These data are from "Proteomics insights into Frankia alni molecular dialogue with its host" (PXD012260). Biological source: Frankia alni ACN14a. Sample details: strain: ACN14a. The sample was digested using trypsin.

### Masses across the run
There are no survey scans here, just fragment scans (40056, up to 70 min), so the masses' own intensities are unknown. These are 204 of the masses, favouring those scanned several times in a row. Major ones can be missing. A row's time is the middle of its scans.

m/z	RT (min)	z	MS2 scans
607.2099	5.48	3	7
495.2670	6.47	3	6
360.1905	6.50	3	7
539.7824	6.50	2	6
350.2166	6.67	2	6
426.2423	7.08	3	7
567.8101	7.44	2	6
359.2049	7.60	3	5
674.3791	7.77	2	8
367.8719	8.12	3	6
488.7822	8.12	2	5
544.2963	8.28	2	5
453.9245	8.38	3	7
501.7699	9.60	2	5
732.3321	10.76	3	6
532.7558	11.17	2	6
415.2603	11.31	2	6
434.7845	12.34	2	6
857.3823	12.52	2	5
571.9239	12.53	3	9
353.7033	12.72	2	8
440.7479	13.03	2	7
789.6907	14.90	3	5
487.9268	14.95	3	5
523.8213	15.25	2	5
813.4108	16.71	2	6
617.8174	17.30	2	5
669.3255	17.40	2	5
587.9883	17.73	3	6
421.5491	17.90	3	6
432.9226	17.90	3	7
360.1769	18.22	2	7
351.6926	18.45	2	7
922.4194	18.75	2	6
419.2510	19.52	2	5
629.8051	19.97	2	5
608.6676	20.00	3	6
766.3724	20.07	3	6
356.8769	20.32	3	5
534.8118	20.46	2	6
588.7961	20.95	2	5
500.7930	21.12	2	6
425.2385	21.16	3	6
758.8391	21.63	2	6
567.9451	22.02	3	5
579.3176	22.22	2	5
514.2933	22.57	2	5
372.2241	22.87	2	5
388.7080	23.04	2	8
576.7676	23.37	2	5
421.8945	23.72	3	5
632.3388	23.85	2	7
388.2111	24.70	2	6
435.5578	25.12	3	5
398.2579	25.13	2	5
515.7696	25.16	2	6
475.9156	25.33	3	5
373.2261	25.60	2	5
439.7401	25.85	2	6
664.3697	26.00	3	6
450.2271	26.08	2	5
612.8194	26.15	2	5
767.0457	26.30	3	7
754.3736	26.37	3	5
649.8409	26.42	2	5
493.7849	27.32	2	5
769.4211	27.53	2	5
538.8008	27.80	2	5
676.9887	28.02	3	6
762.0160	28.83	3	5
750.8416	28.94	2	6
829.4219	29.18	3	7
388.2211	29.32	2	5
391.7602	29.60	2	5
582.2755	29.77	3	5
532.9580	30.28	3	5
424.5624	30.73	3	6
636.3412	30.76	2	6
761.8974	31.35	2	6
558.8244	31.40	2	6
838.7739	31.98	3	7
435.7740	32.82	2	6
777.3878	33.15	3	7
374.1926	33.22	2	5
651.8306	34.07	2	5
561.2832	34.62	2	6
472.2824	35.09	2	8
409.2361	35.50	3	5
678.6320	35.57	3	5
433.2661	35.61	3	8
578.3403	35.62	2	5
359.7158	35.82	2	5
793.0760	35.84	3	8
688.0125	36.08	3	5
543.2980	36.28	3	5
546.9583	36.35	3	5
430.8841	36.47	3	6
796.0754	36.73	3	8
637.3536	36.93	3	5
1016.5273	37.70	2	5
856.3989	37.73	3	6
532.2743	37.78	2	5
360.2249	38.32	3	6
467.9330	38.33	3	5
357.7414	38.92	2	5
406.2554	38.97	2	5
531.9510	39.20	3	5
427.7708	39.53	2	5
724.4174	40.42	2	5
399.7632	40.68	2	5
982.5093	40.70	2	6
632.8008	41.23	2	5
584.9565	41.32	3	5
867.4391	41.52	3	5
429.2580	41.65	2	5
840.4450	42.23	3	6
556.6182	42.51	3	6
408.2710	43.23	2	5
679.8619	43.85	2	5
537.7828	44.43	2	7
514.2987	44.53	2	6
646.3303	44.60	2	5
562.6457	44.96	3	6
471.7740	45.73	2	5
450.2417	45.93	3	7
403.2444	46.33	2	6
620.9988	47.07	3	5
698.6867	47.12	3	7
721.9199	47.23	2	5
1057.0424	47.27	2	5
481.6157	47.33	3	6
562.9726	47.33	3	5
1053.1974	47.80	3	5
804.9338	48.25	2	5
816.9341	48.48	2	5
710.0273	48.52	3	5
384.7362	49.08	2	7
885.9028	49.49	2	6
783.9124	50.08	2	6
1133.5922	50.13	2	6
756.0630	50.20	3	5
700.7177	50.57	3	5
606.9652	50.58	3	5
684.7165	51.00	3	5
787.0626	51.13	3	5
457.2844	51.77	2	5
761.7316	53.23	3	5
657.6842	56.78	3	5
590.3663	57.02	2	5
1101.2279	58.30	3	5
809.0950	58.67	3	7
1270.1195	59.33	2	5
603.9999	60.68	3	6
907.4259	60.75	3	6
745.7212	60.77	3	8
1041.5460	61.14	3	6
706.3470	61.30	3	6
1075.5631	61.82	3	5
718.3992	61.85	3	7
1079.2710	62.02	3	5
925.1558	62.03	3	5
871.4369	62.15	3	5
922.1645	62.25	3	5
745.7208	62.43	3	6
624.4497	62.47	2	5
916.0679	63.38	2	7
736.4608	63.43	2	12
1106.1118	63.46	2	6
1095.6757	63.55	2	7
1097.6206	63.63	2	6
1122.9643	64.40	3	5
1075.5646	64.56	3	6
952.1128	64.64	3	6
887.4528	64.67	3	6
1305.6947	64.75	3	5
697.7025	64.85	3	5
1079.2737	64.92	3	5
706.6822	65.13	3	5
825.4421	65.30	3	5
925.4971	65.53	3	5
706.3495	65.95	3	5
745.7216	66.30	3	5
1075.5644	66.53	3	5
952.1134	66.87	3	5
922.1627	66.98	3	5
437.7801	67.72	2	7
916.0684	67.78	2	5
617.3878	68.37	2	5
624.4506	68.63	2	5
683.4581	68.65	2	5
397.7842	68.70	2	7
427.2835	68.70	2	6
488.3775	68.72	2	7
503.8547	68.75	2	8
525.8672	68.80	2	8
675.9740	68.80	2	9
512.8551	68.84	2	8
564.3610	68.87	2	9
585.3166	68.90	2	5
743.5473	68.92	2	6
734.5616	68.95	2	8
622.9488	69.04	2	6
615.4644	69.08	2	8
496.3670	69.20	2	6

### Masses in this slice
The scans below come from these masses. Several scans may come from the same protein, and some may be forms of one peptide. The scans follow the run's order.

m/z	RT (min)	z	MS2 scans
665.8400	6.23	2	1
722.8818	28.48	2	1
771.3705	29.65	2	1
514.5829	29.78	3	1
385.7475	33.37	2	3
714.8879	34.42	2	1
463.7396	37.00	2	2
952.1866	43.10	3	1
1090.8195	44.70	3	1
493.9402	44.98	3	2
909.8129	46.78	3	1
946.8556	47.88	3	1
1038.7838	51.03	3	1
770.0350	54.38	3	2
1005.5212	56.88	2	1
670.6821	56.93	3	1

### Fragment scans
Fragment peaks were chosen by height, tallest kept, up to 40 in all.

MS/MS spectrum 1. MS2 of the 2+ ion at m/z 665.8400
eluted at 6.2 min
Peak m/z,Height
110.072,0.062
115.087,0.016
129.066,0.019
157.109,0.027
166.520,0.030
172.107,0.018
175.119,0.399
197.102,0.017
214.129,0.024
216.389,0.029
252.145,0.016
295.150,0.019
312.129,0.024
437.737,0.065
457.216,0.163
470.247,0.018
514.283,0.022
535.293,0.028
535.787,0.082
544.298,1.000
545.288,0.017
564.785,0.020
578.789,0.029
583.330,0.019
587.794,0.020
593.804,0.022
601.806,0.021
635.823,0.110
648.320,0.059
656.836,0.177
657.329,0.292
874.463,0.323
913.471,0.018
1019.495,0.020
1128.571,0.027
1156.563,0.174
Peptide: GADGRPGHLSAHR (very strong, 99%)
Annotation:
110.072	immonium H
129.066	b2+
157.109	y1-H2O+
175.119	y1+
214.129	internal-GR
295.150	y2-NH3+
437.737	y8++
457.216	b5+
470.247	y4+
535.293	y10-H2O++
535.787	y10-NH3++
544.298	y10++
578.789	b12++
583.330	y5+
601.806	y11++
656.836	prec-H2O++
657.329	prec-NH3++
874.463	y8+
1019.495	b11+
1128.571	a12+
1156.563	b12+

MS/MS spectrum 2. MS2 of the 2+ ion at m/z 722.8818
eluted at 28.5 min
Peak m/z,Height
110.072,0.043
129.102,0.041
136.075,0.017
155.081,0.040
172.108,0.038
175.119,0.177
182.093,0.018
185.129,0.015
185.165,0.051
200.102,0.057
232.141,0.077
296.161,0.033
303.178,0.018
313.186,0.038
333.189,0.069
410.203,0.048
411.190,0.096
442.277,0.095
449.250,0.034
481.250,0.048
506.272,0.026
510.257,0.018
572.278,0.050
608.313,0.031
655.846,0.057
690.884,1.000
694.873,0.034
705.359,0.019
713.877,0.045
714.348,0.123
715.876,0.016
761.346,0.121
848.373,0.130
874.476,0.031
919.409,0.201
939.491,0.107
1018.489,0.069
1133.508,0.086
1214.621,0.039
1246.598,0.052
Peptide: VIGVDRSPDM[Oxidation]LAR (strong, 90%)
Annotation:
175.119	y1+
185.165	a2+
442.277	y4-CH4SO+
449.250	y8-CH4SO++
481.250	y8++
506.272	y4+
690.884	prec-CH4SO++
713.877	prec-H2O++
939.491	b9+

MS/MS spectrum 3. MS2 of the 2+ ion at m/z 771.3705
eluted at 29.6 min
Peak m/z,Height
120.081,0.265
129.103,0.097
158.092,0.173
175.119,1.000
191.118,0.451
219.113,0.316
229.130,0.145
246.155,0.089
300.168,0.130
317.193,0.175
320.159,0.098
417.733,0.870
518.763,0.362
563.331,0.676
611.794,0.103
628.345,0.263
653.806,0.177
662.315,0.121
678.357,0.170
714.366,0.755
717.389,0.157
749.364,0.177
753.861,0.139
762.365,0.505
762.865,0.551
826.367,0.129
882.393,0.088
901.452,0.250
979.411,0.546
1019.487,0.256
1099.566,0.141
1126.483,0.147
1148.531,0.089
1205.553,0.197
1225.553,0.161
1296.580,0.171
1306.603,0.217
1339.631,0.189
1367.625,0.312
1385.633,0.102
Peptide: AFTGESDRDFVAAR (very strong, 99%)
Annotation:
120.081	immonium F
158.092	y1-NH3+
175.119	y1+
191.118	a2+
219.113	b2+
229.130	y2-NH3+
246.155	y2+
300.168	y3-NH3+
317.193	y3+
320.159	b3+
417.733	y7++
518.763	y9++
563.331	y5+
611.794	y11++
653.806	y12-NH3++
662.315	y12++
678.357	y6+
762.365	prec-H2O++
762.865	prec-NH3++
979.411	b9+
1019.487	y9-NH3+
1126.483	b10+
1148.531	y10-NH3+
1205.553	y11-NH3+
1225.553	b11+
1296.580	b12+
1306.603	y12-NH3+
1339.631	a13+
1367.625	b13+

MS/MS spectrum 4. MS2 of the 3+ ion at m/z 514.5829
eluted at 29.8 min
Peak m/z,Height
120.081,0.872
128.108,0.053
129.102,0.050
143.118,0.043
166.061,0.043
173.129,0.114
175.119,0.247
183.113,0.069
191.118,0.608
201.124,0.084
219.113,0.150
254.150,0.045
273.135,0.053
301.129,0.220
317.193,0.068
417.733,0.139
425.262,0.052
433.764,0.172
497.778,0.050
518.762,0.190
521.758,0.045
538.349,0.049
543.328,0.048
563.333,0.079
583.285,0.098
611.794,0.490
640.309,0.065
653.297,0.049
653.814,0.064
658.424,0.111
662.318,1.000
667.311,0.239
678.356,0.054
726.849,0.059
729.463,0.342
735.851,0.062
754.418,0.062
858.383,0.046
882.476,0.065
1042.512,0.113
Same neutral mass as scan 3, at another charge and at about the same time. Shared peaks include that scan's y1+, y3+, y5+, y6+, y7++, y9++, y11++ and y12++.
Peptide: AFTGESDRDFVAAR (very strong, 99%)
Annotation:
120.081	immonium F
175.119	y1+
191.118	a2+
219.113	b2+
317.193	y3+
417.733	y7++
518.762	y9++
563.333	y5+
583.285	y10++
611.794	y11++
662.318	y12++
678.356	y6+
726.849	y13-H2O++
735.851	y13++
Another precursor seems to contribute: VTAAGVC[Carbamidomethyl]QTDIHIR [z=3] - b2+ 201.124, y3+ 425.262, y4+ 538.349, y6+ 754.418, y7+ 882.476, y8+ 1042.512

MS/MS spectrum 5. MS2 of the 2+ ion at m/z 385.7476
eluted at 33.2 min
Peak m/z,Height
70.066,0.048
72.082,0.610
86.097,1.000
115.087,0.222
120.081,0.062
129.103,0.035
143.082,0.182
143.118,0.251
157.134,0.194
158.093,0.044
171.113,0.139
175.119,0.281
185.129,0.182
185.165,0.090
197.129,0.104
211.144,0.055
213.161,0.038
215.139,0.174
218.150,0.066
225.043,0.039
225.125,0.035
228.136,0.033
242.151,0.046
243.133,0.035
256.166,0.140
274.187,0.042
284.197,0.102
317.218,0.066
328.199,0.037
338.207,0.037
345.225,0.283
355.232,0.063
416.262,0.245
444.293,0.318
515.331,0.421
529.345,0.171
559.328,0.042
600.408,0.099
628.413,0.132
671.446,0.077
Peptide: AALAVGLR (very strong, 99%)
Annotation:
72.082	immonium V
86.097	immonium L/I
115.087	a2+
143.082	b2+
157.134	internal-AL-CO
158.093	y1-NH3+
175.119	y1+
185.129	internal-AL
256.166	b3+
284.197	internal-LAV
328.199	y3-NH3+
345.225	y3+
355.232	internal-ALAV
444.293	y4+
515.331	y5+
628.413	y6+
Another precursor seems to contribute: VAGLLVAK [z=2] - b2+ 171.113, y2+ 218.150, b3+ 228.136, y3+ 317.218, y6+ 600.408, y7+ 671.446

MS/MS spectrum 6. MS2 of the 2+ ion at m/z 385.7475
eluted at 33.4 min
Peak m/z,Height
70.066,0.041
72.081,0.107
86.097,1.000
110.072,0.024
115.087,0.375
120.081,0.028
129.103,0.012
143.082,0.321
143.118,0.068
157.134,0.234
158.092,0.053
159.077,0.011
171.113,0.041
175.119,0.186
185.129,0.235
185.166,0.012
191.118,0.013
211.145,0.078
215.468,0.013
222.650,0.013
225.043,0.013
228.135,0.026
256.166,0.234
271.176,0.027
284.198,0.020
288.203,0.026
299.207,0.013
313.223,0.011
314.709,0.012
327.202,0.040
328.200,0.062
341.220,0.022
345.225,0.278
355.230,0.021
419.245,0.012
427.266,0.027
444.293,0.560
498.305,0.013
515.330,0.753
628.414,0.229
The same precursor as scan 5 and at about the same time. The peaks in common include that scan's b2+, b3+, y1+, y3+, y4+, y5+ and y6+.
Peptide: AALAVGLR (very strong, 99%)
Annotation:
72.081	immonium V
86.097	immonium L/I
115.087	a2+
143.082	b2+
143.118	internal-AV-CO
157.134	internal-AL-CO
158.092	y1-NH3+
171.113	internal-AV
175.119	y1+
185.129	internal-AL
222.650	y4++
228.135	internal-AVG
256.166	b3+
271.176	y2-NH3+
284.198	internal-LAV
288.203	y2+
299.207	a4+
314.709	y6++
327.202	b4+
328.200	y3-NH3+
341.220	internal-LAVG
345.225	y3+
427.266	y4-NH3+
444.293	y4+
498.305	y5-NH3+
515.330	y5+
628.414	y6+

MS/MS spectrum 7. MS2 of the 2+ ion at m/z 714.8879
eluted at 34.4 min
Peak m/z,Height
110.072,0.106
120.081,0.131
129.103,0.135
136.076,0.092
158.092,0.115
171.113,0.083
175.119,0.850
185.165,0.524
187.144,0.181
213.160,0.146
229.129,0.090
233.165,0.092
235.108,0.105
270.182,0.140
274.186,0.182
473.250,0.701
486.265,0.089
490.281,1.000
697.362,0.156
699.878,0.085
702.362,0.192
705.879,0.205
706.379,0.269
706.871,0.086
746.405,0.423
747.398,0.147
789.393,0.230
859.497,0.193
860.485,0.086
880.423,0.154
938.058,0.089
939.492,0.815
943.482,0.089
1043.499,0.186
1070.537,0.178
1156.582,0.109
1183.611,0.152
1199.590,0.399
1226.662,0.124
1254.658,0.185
Relative to scan 2, the neutral mass is about 15.99 Da lighter. Shared peaks include that scan's b9+ and y1+. Moved by the same mass, divided by the ion's charge: scan 2's y4+ to 490.281, y8++ to 473.250.
Peptide: VIGVDRSPDMLAR (very strong, 99%)
Annotation:
158.092	y1-NH3+
171.113	internal-IG
175.119	y1+
185.165	a2+
213.160	b2+
229.129	y2-NH3+
270.182	b3+
473.250	y8++
490.281	y4+
702.362	y6+
705.879	prec-H2O++
706.379	prec-NH3++
789.393	y7+
939.492	b9+
1043.499	y9-NH3+
1070.537	b10+
1183.611	b11+
1199.590	y11-NH3+
1226.662	a12+
1254.658	b12+

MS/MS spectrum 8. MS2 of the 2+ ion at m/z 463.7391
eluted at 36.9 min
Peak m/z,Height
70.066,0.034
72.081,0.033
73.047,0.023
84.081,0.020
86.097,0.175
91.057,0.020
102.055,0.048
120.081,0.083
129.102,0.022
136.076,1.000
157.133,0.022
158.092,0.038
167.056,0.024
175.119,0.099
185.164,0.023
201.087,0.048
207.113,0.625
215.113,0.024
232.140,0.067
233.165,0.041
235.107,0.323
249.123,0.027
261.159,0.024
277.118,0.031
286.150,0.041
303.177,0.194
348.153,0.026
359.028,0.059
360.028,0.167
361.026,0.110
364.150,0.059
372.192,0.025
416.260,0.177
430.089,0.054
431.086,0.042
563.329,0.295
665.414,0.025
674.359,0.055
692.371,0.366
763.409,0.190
Peptide: YAEFLAGR (very strong, 99%)
Annotation:
86.097	immonium L/I
102.055	immonium E
120.081	immonium F
136.076	immonium Y
158.092	y1-NH3+
175.119	y1+
201.087	internal-AE
207.113	a2+
215.113	y2-NH3+
232.140	y2+
233.165	internal-FL-CO
235.107	b2+
249.123	internal-EF-CO
261.159	internal-FL
277.118	internal-EF
286.150	y3-NH3+
303.177	y3+
348.153	internal-AEF
364.150	b3+
416.260	y4+
563.329	y5+
674.359	y6-H2O+
692.371	y6+
763.409	y7+

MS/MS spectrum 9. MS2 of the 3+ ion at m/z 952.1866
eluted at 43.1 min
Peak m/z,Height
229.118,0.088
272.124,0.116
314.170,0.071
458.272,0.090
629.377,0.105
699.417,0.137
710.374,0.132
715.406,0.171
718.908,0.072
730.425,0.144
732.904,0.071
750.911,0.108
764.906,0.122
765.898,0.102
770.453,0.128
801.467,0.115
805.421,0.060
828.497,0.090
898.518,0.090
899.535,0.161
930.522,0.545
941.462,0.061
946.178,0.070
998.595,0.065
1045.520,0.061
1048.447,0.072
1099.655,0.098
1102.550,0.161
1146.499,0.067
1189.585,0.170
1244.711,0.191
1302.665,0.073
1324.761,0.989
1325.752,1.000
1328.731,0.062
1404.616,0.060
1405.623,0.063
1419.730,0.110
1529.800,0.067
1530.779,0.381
Peptide: VLRPGGHLVISDM[Oxidation]HPETVALGSIPSVR isolated at M+1 (strong, 85%)
Annotation:
458.272	y4+
699.417	b7-H2O+
715.406	y7+
764.906	b14++
805.421	y15++
828.497	y8+
899.535	y9+
930.522	prec-CH4SO+++
946.178	prec-NH3+++
998.595	y10+
1099.655	y11+
1244.711	b12+
1325.752	y13+

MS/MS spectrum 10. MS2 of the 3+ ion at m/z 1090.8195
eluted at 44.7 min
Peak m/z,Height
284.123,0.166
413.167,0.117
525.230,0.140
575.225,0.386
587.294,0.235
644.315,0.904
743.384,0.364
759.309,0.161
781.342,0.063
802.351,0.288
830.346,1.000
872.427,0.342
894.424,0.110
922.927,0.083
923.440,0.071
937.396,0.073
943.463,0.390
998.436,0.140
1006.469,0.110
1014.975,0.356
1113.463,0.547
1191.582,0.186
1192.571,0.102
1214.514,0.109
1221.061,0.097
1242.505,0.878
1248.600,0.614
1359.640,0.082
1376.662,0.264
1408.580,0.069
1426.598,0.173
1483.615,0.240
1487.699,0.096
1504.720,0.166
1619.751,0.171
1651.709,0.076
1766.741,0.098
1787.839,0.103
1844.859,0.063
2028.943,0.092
Peptide: RC[Carbamidomethyl]EEPSAPADEPSGPADQQGTFAEVGPWER (very strong, 99%)
Annotation:
284.123	internal-PAD
413.167	internal-PADE
525.230	internal-PSGPAD
575.225	b4+
587.294	y4+
644.315	y5+
743.384	y6+
759.309	b6+
802.351	a7+
830.346	b7+
872.427	y7+
894.424	y16++
922.927	y17++
943.463	y8+
998.436	b9+
1006.469	y19-NH3++
1014.975	y19++
1113.463	b10+
1191.582	y10+
1214.514	a11+
1221.061	y23++
1242.505	b11+
1248.600	y11+
1359.640	y12-NH3+
1376.662	y12+
1408.580	b13-H2O+
1426.598	b13+
1483.615	b14+
1487.699	y13-NH3+
1504.720	y13+
1619.751	y14+
1651.709	b16+
1766.741	b17+
1787.839	y16+
1844.859	y17+
2028.943	y19+

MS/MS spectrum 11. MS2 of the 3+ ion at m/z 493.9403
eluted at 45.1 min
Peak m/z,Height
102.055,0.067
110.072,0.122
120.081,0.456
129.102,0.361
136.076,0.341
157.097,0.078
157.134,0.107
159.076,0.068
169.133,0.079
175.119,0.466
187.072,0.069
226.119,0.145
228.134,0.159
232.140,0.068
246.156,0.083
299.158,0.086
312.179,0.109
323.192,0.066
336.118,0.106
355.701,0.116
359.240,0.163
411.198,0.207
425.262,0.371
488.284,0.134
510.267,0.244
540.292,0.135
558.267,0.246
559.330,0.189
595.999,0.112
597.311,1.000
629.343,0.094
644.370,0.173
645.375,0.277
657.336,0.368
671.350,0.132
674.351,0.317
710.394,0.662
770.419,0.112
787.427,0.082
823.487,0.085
Peptide: VPQGQFLLGDLHR (very strong, 99%)
Annotation:
110.072	immonium H
120.081	immonium F
169.133	a2+
175.119	y1+
226.119	internal-PQ
299.158	y5++
312.179	y2+
355.701	y6++
411.198	internal-PQGQ
425.262	y3+
510.267	b5+
540.292	y4+
558.267	internal-PQGQF
597.311	y5+
629.343	a6+
657.336	b6+
671.350	internal-PQGQFL
710.394	y6+
770.419	b7+
823.487	y7+

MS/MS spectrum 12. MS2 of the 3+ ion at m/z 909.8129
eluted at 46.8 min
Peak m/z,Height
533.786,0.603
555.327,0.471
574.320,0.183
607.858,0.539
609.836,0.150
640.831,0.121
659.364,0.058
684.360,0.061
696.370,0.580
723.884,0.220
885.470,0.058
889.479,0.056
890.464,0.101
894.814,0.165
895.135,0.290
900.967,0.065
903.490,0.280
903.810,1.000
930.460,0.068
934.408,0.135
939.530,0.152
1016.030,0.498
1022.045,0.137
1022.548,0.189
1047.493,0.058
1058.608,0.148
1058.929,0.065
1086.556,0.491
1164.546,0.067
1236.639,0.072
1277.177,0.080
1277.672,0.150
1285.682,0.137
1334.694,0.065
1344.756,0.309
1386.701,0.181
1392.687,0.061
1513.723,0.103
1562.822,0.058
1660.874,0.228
Peptide: RVLADEALAHAAVEVDRVDTVTGYR isolated at M+1 (strong, 90%)
Annotation:
533.786	y9++
555.327	b5+
574.320	b11++
609.836	b12++
640.831	y11++
659.364	b13++
684.360	b6+
696.370	y6+
723.884	b14++
903.490	prec-H2O+++
903.810	prec-NH3+++
939.530	b9+
1016.030	b19++
1022.045	y19++
1022.548	y19++ isotope
1086.556	y20++
1164.546	y10-NH3+
1285.682	y24++
1392.687	y12-NH3+
1660.874	b16+

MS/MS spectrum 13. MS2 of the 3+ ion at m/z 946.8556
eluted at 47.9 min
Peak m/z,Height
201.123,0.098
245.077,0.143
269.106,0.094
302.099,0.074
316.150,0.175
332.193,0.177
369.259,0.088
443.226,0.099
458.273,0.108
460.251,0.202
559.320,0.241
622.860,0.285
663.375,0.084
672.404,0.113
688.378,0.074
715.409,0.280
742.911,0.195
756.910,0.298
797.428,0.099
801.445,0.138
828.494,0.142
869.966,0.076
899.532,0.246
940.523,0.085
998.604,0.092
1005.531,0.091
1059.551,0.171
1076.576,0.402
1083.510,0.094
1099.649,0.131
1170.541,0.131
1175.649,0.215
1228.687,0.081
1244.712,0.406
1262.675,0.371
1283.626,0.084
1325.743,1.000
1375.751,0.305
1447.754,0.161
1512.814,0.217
Peptide: VLRPGGHLVISDMHPETVALGSIPSVR isolated at M+1 (strong, 90%)
Annotation:
201.123	internal-IS
269.106	internal-MH
316.150	internal-ISD
369.259	b3+
458.273	y4+
622.860	b12++
663.375	y13++
688.378	b13++
715.409	y7+
756.910	b14++
797.428	y15++
828.494	y8+
899.532	y9+
940.523	prec-H2O+++
998.604	y10+
1005.531	b19++
1099.649	y11+
1228.687	y12+
1244.712	b12+
1325.743	y13+
1375.751	b13+
1512.814	b14+

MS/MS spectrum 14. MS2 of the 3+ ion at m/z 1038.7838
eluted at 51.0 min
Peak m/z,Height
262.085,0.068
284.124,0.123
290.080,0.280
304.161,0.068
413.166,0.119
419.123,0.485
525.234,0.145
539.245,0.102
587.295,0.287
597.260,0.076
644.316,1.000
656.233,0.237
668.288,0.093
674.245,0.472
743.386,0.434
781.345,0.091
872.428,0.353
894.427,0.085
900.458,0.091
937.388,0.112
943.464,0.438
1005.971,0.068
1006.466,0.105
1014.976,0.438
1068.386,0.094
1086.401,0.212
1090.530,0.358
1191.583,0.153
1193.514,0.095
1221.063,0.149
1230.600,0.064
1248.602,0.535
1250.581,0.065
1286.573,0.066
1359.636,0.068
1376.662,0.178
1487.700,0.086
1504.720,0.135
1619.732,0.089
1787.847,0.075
Relative to scan 10, this peptide measures about 156.11 Da lighter. Shared peaks include scan 10's y11+, y12+, y13+, y14+, y16+, y16++, y19++ and y23++. Moved by the same mass: scan 10's b4+ to 419.123 (b3+ here), b7+ to 674.245 (b6+ here), b11+ to 1086.401 (b10+ here).
Peptide: C[Carbamidomethyl]EEPSAPADEPSGPADQQGTFAEVGPWER (very strong, 99%)
Annotation:
262.085	a2+
284.124	internal-PAD
290.080	b2+
304.161	y2+
413.166	internal-PADE
419.123	b3+
525.234	internal-PSGPAD
539.245	internal-PSAPAD
587.295	y4+
597.260	internal-PADQQG
644.316	y5+
656.233	b6-H2O+
674.245	b6+
743.386	y6+
872.428	y7+
894.427	y16++
943.464	y8+
1005.971	y19-H2O++
1006.466	y19-NH3++
1014.976	y19++
1068.386	b10-H2O+
1086.401	b10+
1090.530	y9+
1191.583	y10+
1221.063	y23++
1230.600	y11-H2O+
1248.602	y11+
1359.636	y12-NH3+
1376.662	y12+
1487.700	y13-NH3+
1504.720	y13+
1619.732	y14+
1787.847	y16+

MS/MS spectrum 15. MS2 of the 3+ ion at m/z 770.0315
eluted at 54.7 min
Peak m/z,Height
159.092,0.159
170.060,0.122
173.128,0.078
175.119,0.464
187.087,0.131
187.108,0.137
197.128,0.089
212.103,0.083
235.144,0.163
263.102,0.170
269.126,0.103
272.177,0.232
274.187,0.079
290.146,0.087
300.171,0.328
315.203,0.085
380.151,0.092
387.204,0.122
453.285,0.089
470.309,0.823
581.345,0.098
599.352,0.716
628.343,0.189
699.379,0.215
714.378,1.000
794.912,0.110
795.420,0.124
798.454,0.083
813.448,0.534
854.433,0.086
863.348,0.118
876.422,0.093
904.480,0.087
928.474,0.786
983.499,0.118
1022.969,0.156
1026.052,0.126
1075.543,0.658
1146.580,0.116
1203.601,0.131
Peptide: LWSATYDGPNGAFDVDEPVVR (very strong, 98%)
Annotation:
159.092	immonium W
175.119	y1+
197.128	internal-PV
212.103	internal-PN
263.102	internal-FD
269.126	internal-GPN
272.177	a2+
274.187	y2+
300.171	b2+
387.204	b3+
453.285	y4-NH3+
470.309	y4+
581.345	y5-H2O+
599.352	y5+
714.378	y6+
813.448	y7+
928.474	y8+
1075.543	y9+
1146.580	y10+
1203.601	y11+

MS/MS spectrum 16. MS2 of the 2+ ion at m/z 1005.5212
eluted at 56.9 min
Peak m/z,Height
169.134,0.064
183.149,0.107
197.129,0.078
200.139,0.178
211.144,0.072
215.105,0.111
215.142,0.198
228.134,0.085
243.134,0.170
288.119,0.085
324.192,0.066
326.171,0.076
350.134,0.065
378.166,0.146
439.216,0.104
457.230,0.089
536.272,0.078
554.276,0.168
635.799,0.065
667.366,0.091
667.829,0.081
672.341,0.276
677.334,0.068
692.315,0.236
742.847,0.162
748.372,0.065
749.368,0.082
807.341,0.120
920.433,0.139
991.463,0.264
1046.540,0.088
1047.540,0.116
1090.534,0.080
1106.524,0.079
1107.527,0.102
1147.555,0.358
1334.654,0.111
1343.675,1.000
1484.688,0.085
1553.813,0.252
Peptide: EIVDPLPVGVALDAAC[Carbamidomethyl]GTGR (very strong, 99%)
Annotation:
169.134	internal-PV-CO
183.149	internal-PL-CO
197.129	internal-PV
211.144	internal-PL
215.105	internal-VD
215.142	a2+
228.134	internal-GVA
243.134	b2+
324.192	b3-H2O+
326.171	internal-DPL
439.216	b4-H2O+
457.230	b4+
536.272	b5-H2O+
667.366	b6+
672.341	y14++
692.315	y7+
807.341	y8+
920.433	y9+
991.463	y10+
1090.534	y11+
1147.555	y12+
1343.675	y14+
1553.813	y16+

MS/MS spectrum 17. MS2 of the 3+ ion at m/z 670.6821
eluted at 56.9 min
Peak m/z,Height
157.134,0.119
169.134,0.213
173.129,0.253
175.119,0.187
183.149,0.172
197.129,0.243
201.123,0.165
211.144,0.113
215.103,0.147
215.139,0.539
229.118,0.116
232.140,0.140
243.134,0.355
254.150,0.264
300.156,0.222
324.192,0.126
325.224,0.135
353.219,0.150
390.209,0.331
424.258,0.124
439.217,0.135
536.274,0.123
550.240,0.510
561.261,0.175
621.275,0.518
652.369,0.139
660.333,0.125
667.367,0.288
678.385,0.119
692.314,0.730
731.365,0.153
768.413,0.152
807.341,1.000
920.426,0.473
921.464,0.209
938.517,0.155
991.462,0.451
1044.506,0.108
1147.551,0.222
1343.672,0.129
Same neutral mass as scan 16, in a different charge state and at about the same time. Recurring here: scan 16's b2+, b6+, y7+, y8+, y9+, y10+, y12+ and y14+.
Peptide: EIVDPLPVGVALDAAC[Carbamidomethyl]GTGR (very strong, 99%)
Annotation:
169.134	internal-PV-CO
175.119	y1+
183.149	internal-PL-CO
197.129	internal-PV
201.123	internal-LD-CO
211.144	internal-PL
215.103	internal-VD
215.139	a2+
229.118	internal-LD
232.140	y2+
243.134	b2+
254.150	internal-PVG
300.156	internal-ALD
324.192	b3-H2O+
353.219	internal-PVGV
390.209	y4+
424.258	internal-PVGVA
439.217	b4-H2O+
536.274	b5-H2O+
550.240	y5+
621.275	y6+
667.367	b6+
692.314	y7+
807.341	y8+
920.426	y9+
991.462	y10+
1147.551	y12+
1343.672	y14+
Another precursor seems to contribute: IELVEALTVGQQAVGEAER [z=3] - y5+ 561.261, y6+ 660.333, y7+ 731.365, y10+ 1044.506

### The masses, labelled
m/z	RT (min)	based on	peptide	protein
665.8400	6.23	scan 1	GADGRPGHLSAHR	Methyltransferase (Q0RFT6)
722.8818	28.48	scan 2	VIGVDRSPDM[Oxidation]LAR	Methyltransferase (Q0RFT6)
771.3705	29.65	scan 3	AFTGESDRDFVAAR	Methyltransferase (Q0RFT6)
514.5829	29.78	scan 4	AFTGESDRDFVAAR	Methyltransferase (Q0RFT6)
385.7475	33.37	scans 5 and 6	AALAVGLR	Methyltransferase (Q0RFT6)
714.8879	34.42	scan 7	VIGVDRSPDMLAR	Methyltransferase (Q0RFT6)
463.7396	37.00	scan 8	YAEFLAGR	Methyltransferase (Q0RFT6)
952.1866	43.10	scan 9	VLRPGGHLVISDM[Oxidation]HPETVALGSIPSVR isolated at M+1	Methyltransferase (Q0RFT6)
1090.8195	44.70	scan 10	RC[Carbamidomethyl]EEPSAPADEPSGPADQQGTFAEVGPWER	Methyltransferase (Q0RFT6)
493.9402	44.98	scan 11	VPQGQFLLGDLHR	Methyltransferase (Q0RFT6)
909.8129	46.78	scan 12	RVLADEALAHAAVEVDRVDTVTGYR isolated at M+1	Methyltransferase (Q0RFT6)
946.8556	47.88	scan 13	VLRPGGHLVISDMHPETVALGSIPSVR isolated at M+1	Methyltransferase (Q0RFT6)
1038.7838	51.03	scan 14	C[Carbamidomethyl]EEPSAPADEPSGPADQQGTFAEVGPWER	Methyltransferase (Q0RFT6)
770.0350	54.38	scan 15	LWSATYDGPNGAFDVDEPVVR	Methyltransferase (Q0RFT6)
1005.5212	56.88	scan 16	EIVDPLPVGVALDAAC[Carbamidomethyl]GTGR	Methyltransferase (Q0RFT6)
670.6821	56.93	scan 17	EIVDPLPVGVALDAAC[Carbamidomethyl]GTGR	Methyltransferase (Q0RFT6)

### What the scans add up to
- Scans 1, 2, 3, 4, 5, 6, 7, 8, 9, 10, 11, 12, 13, 14, 15, 16 and 17: 12 peptides of Methyltransferase (FRAAL5015, Q0RFT6). These scans cover residues 3-16, 22-95, 99-111, 116-128, 161-200, 209-216 and 219-248 of its 281 residues.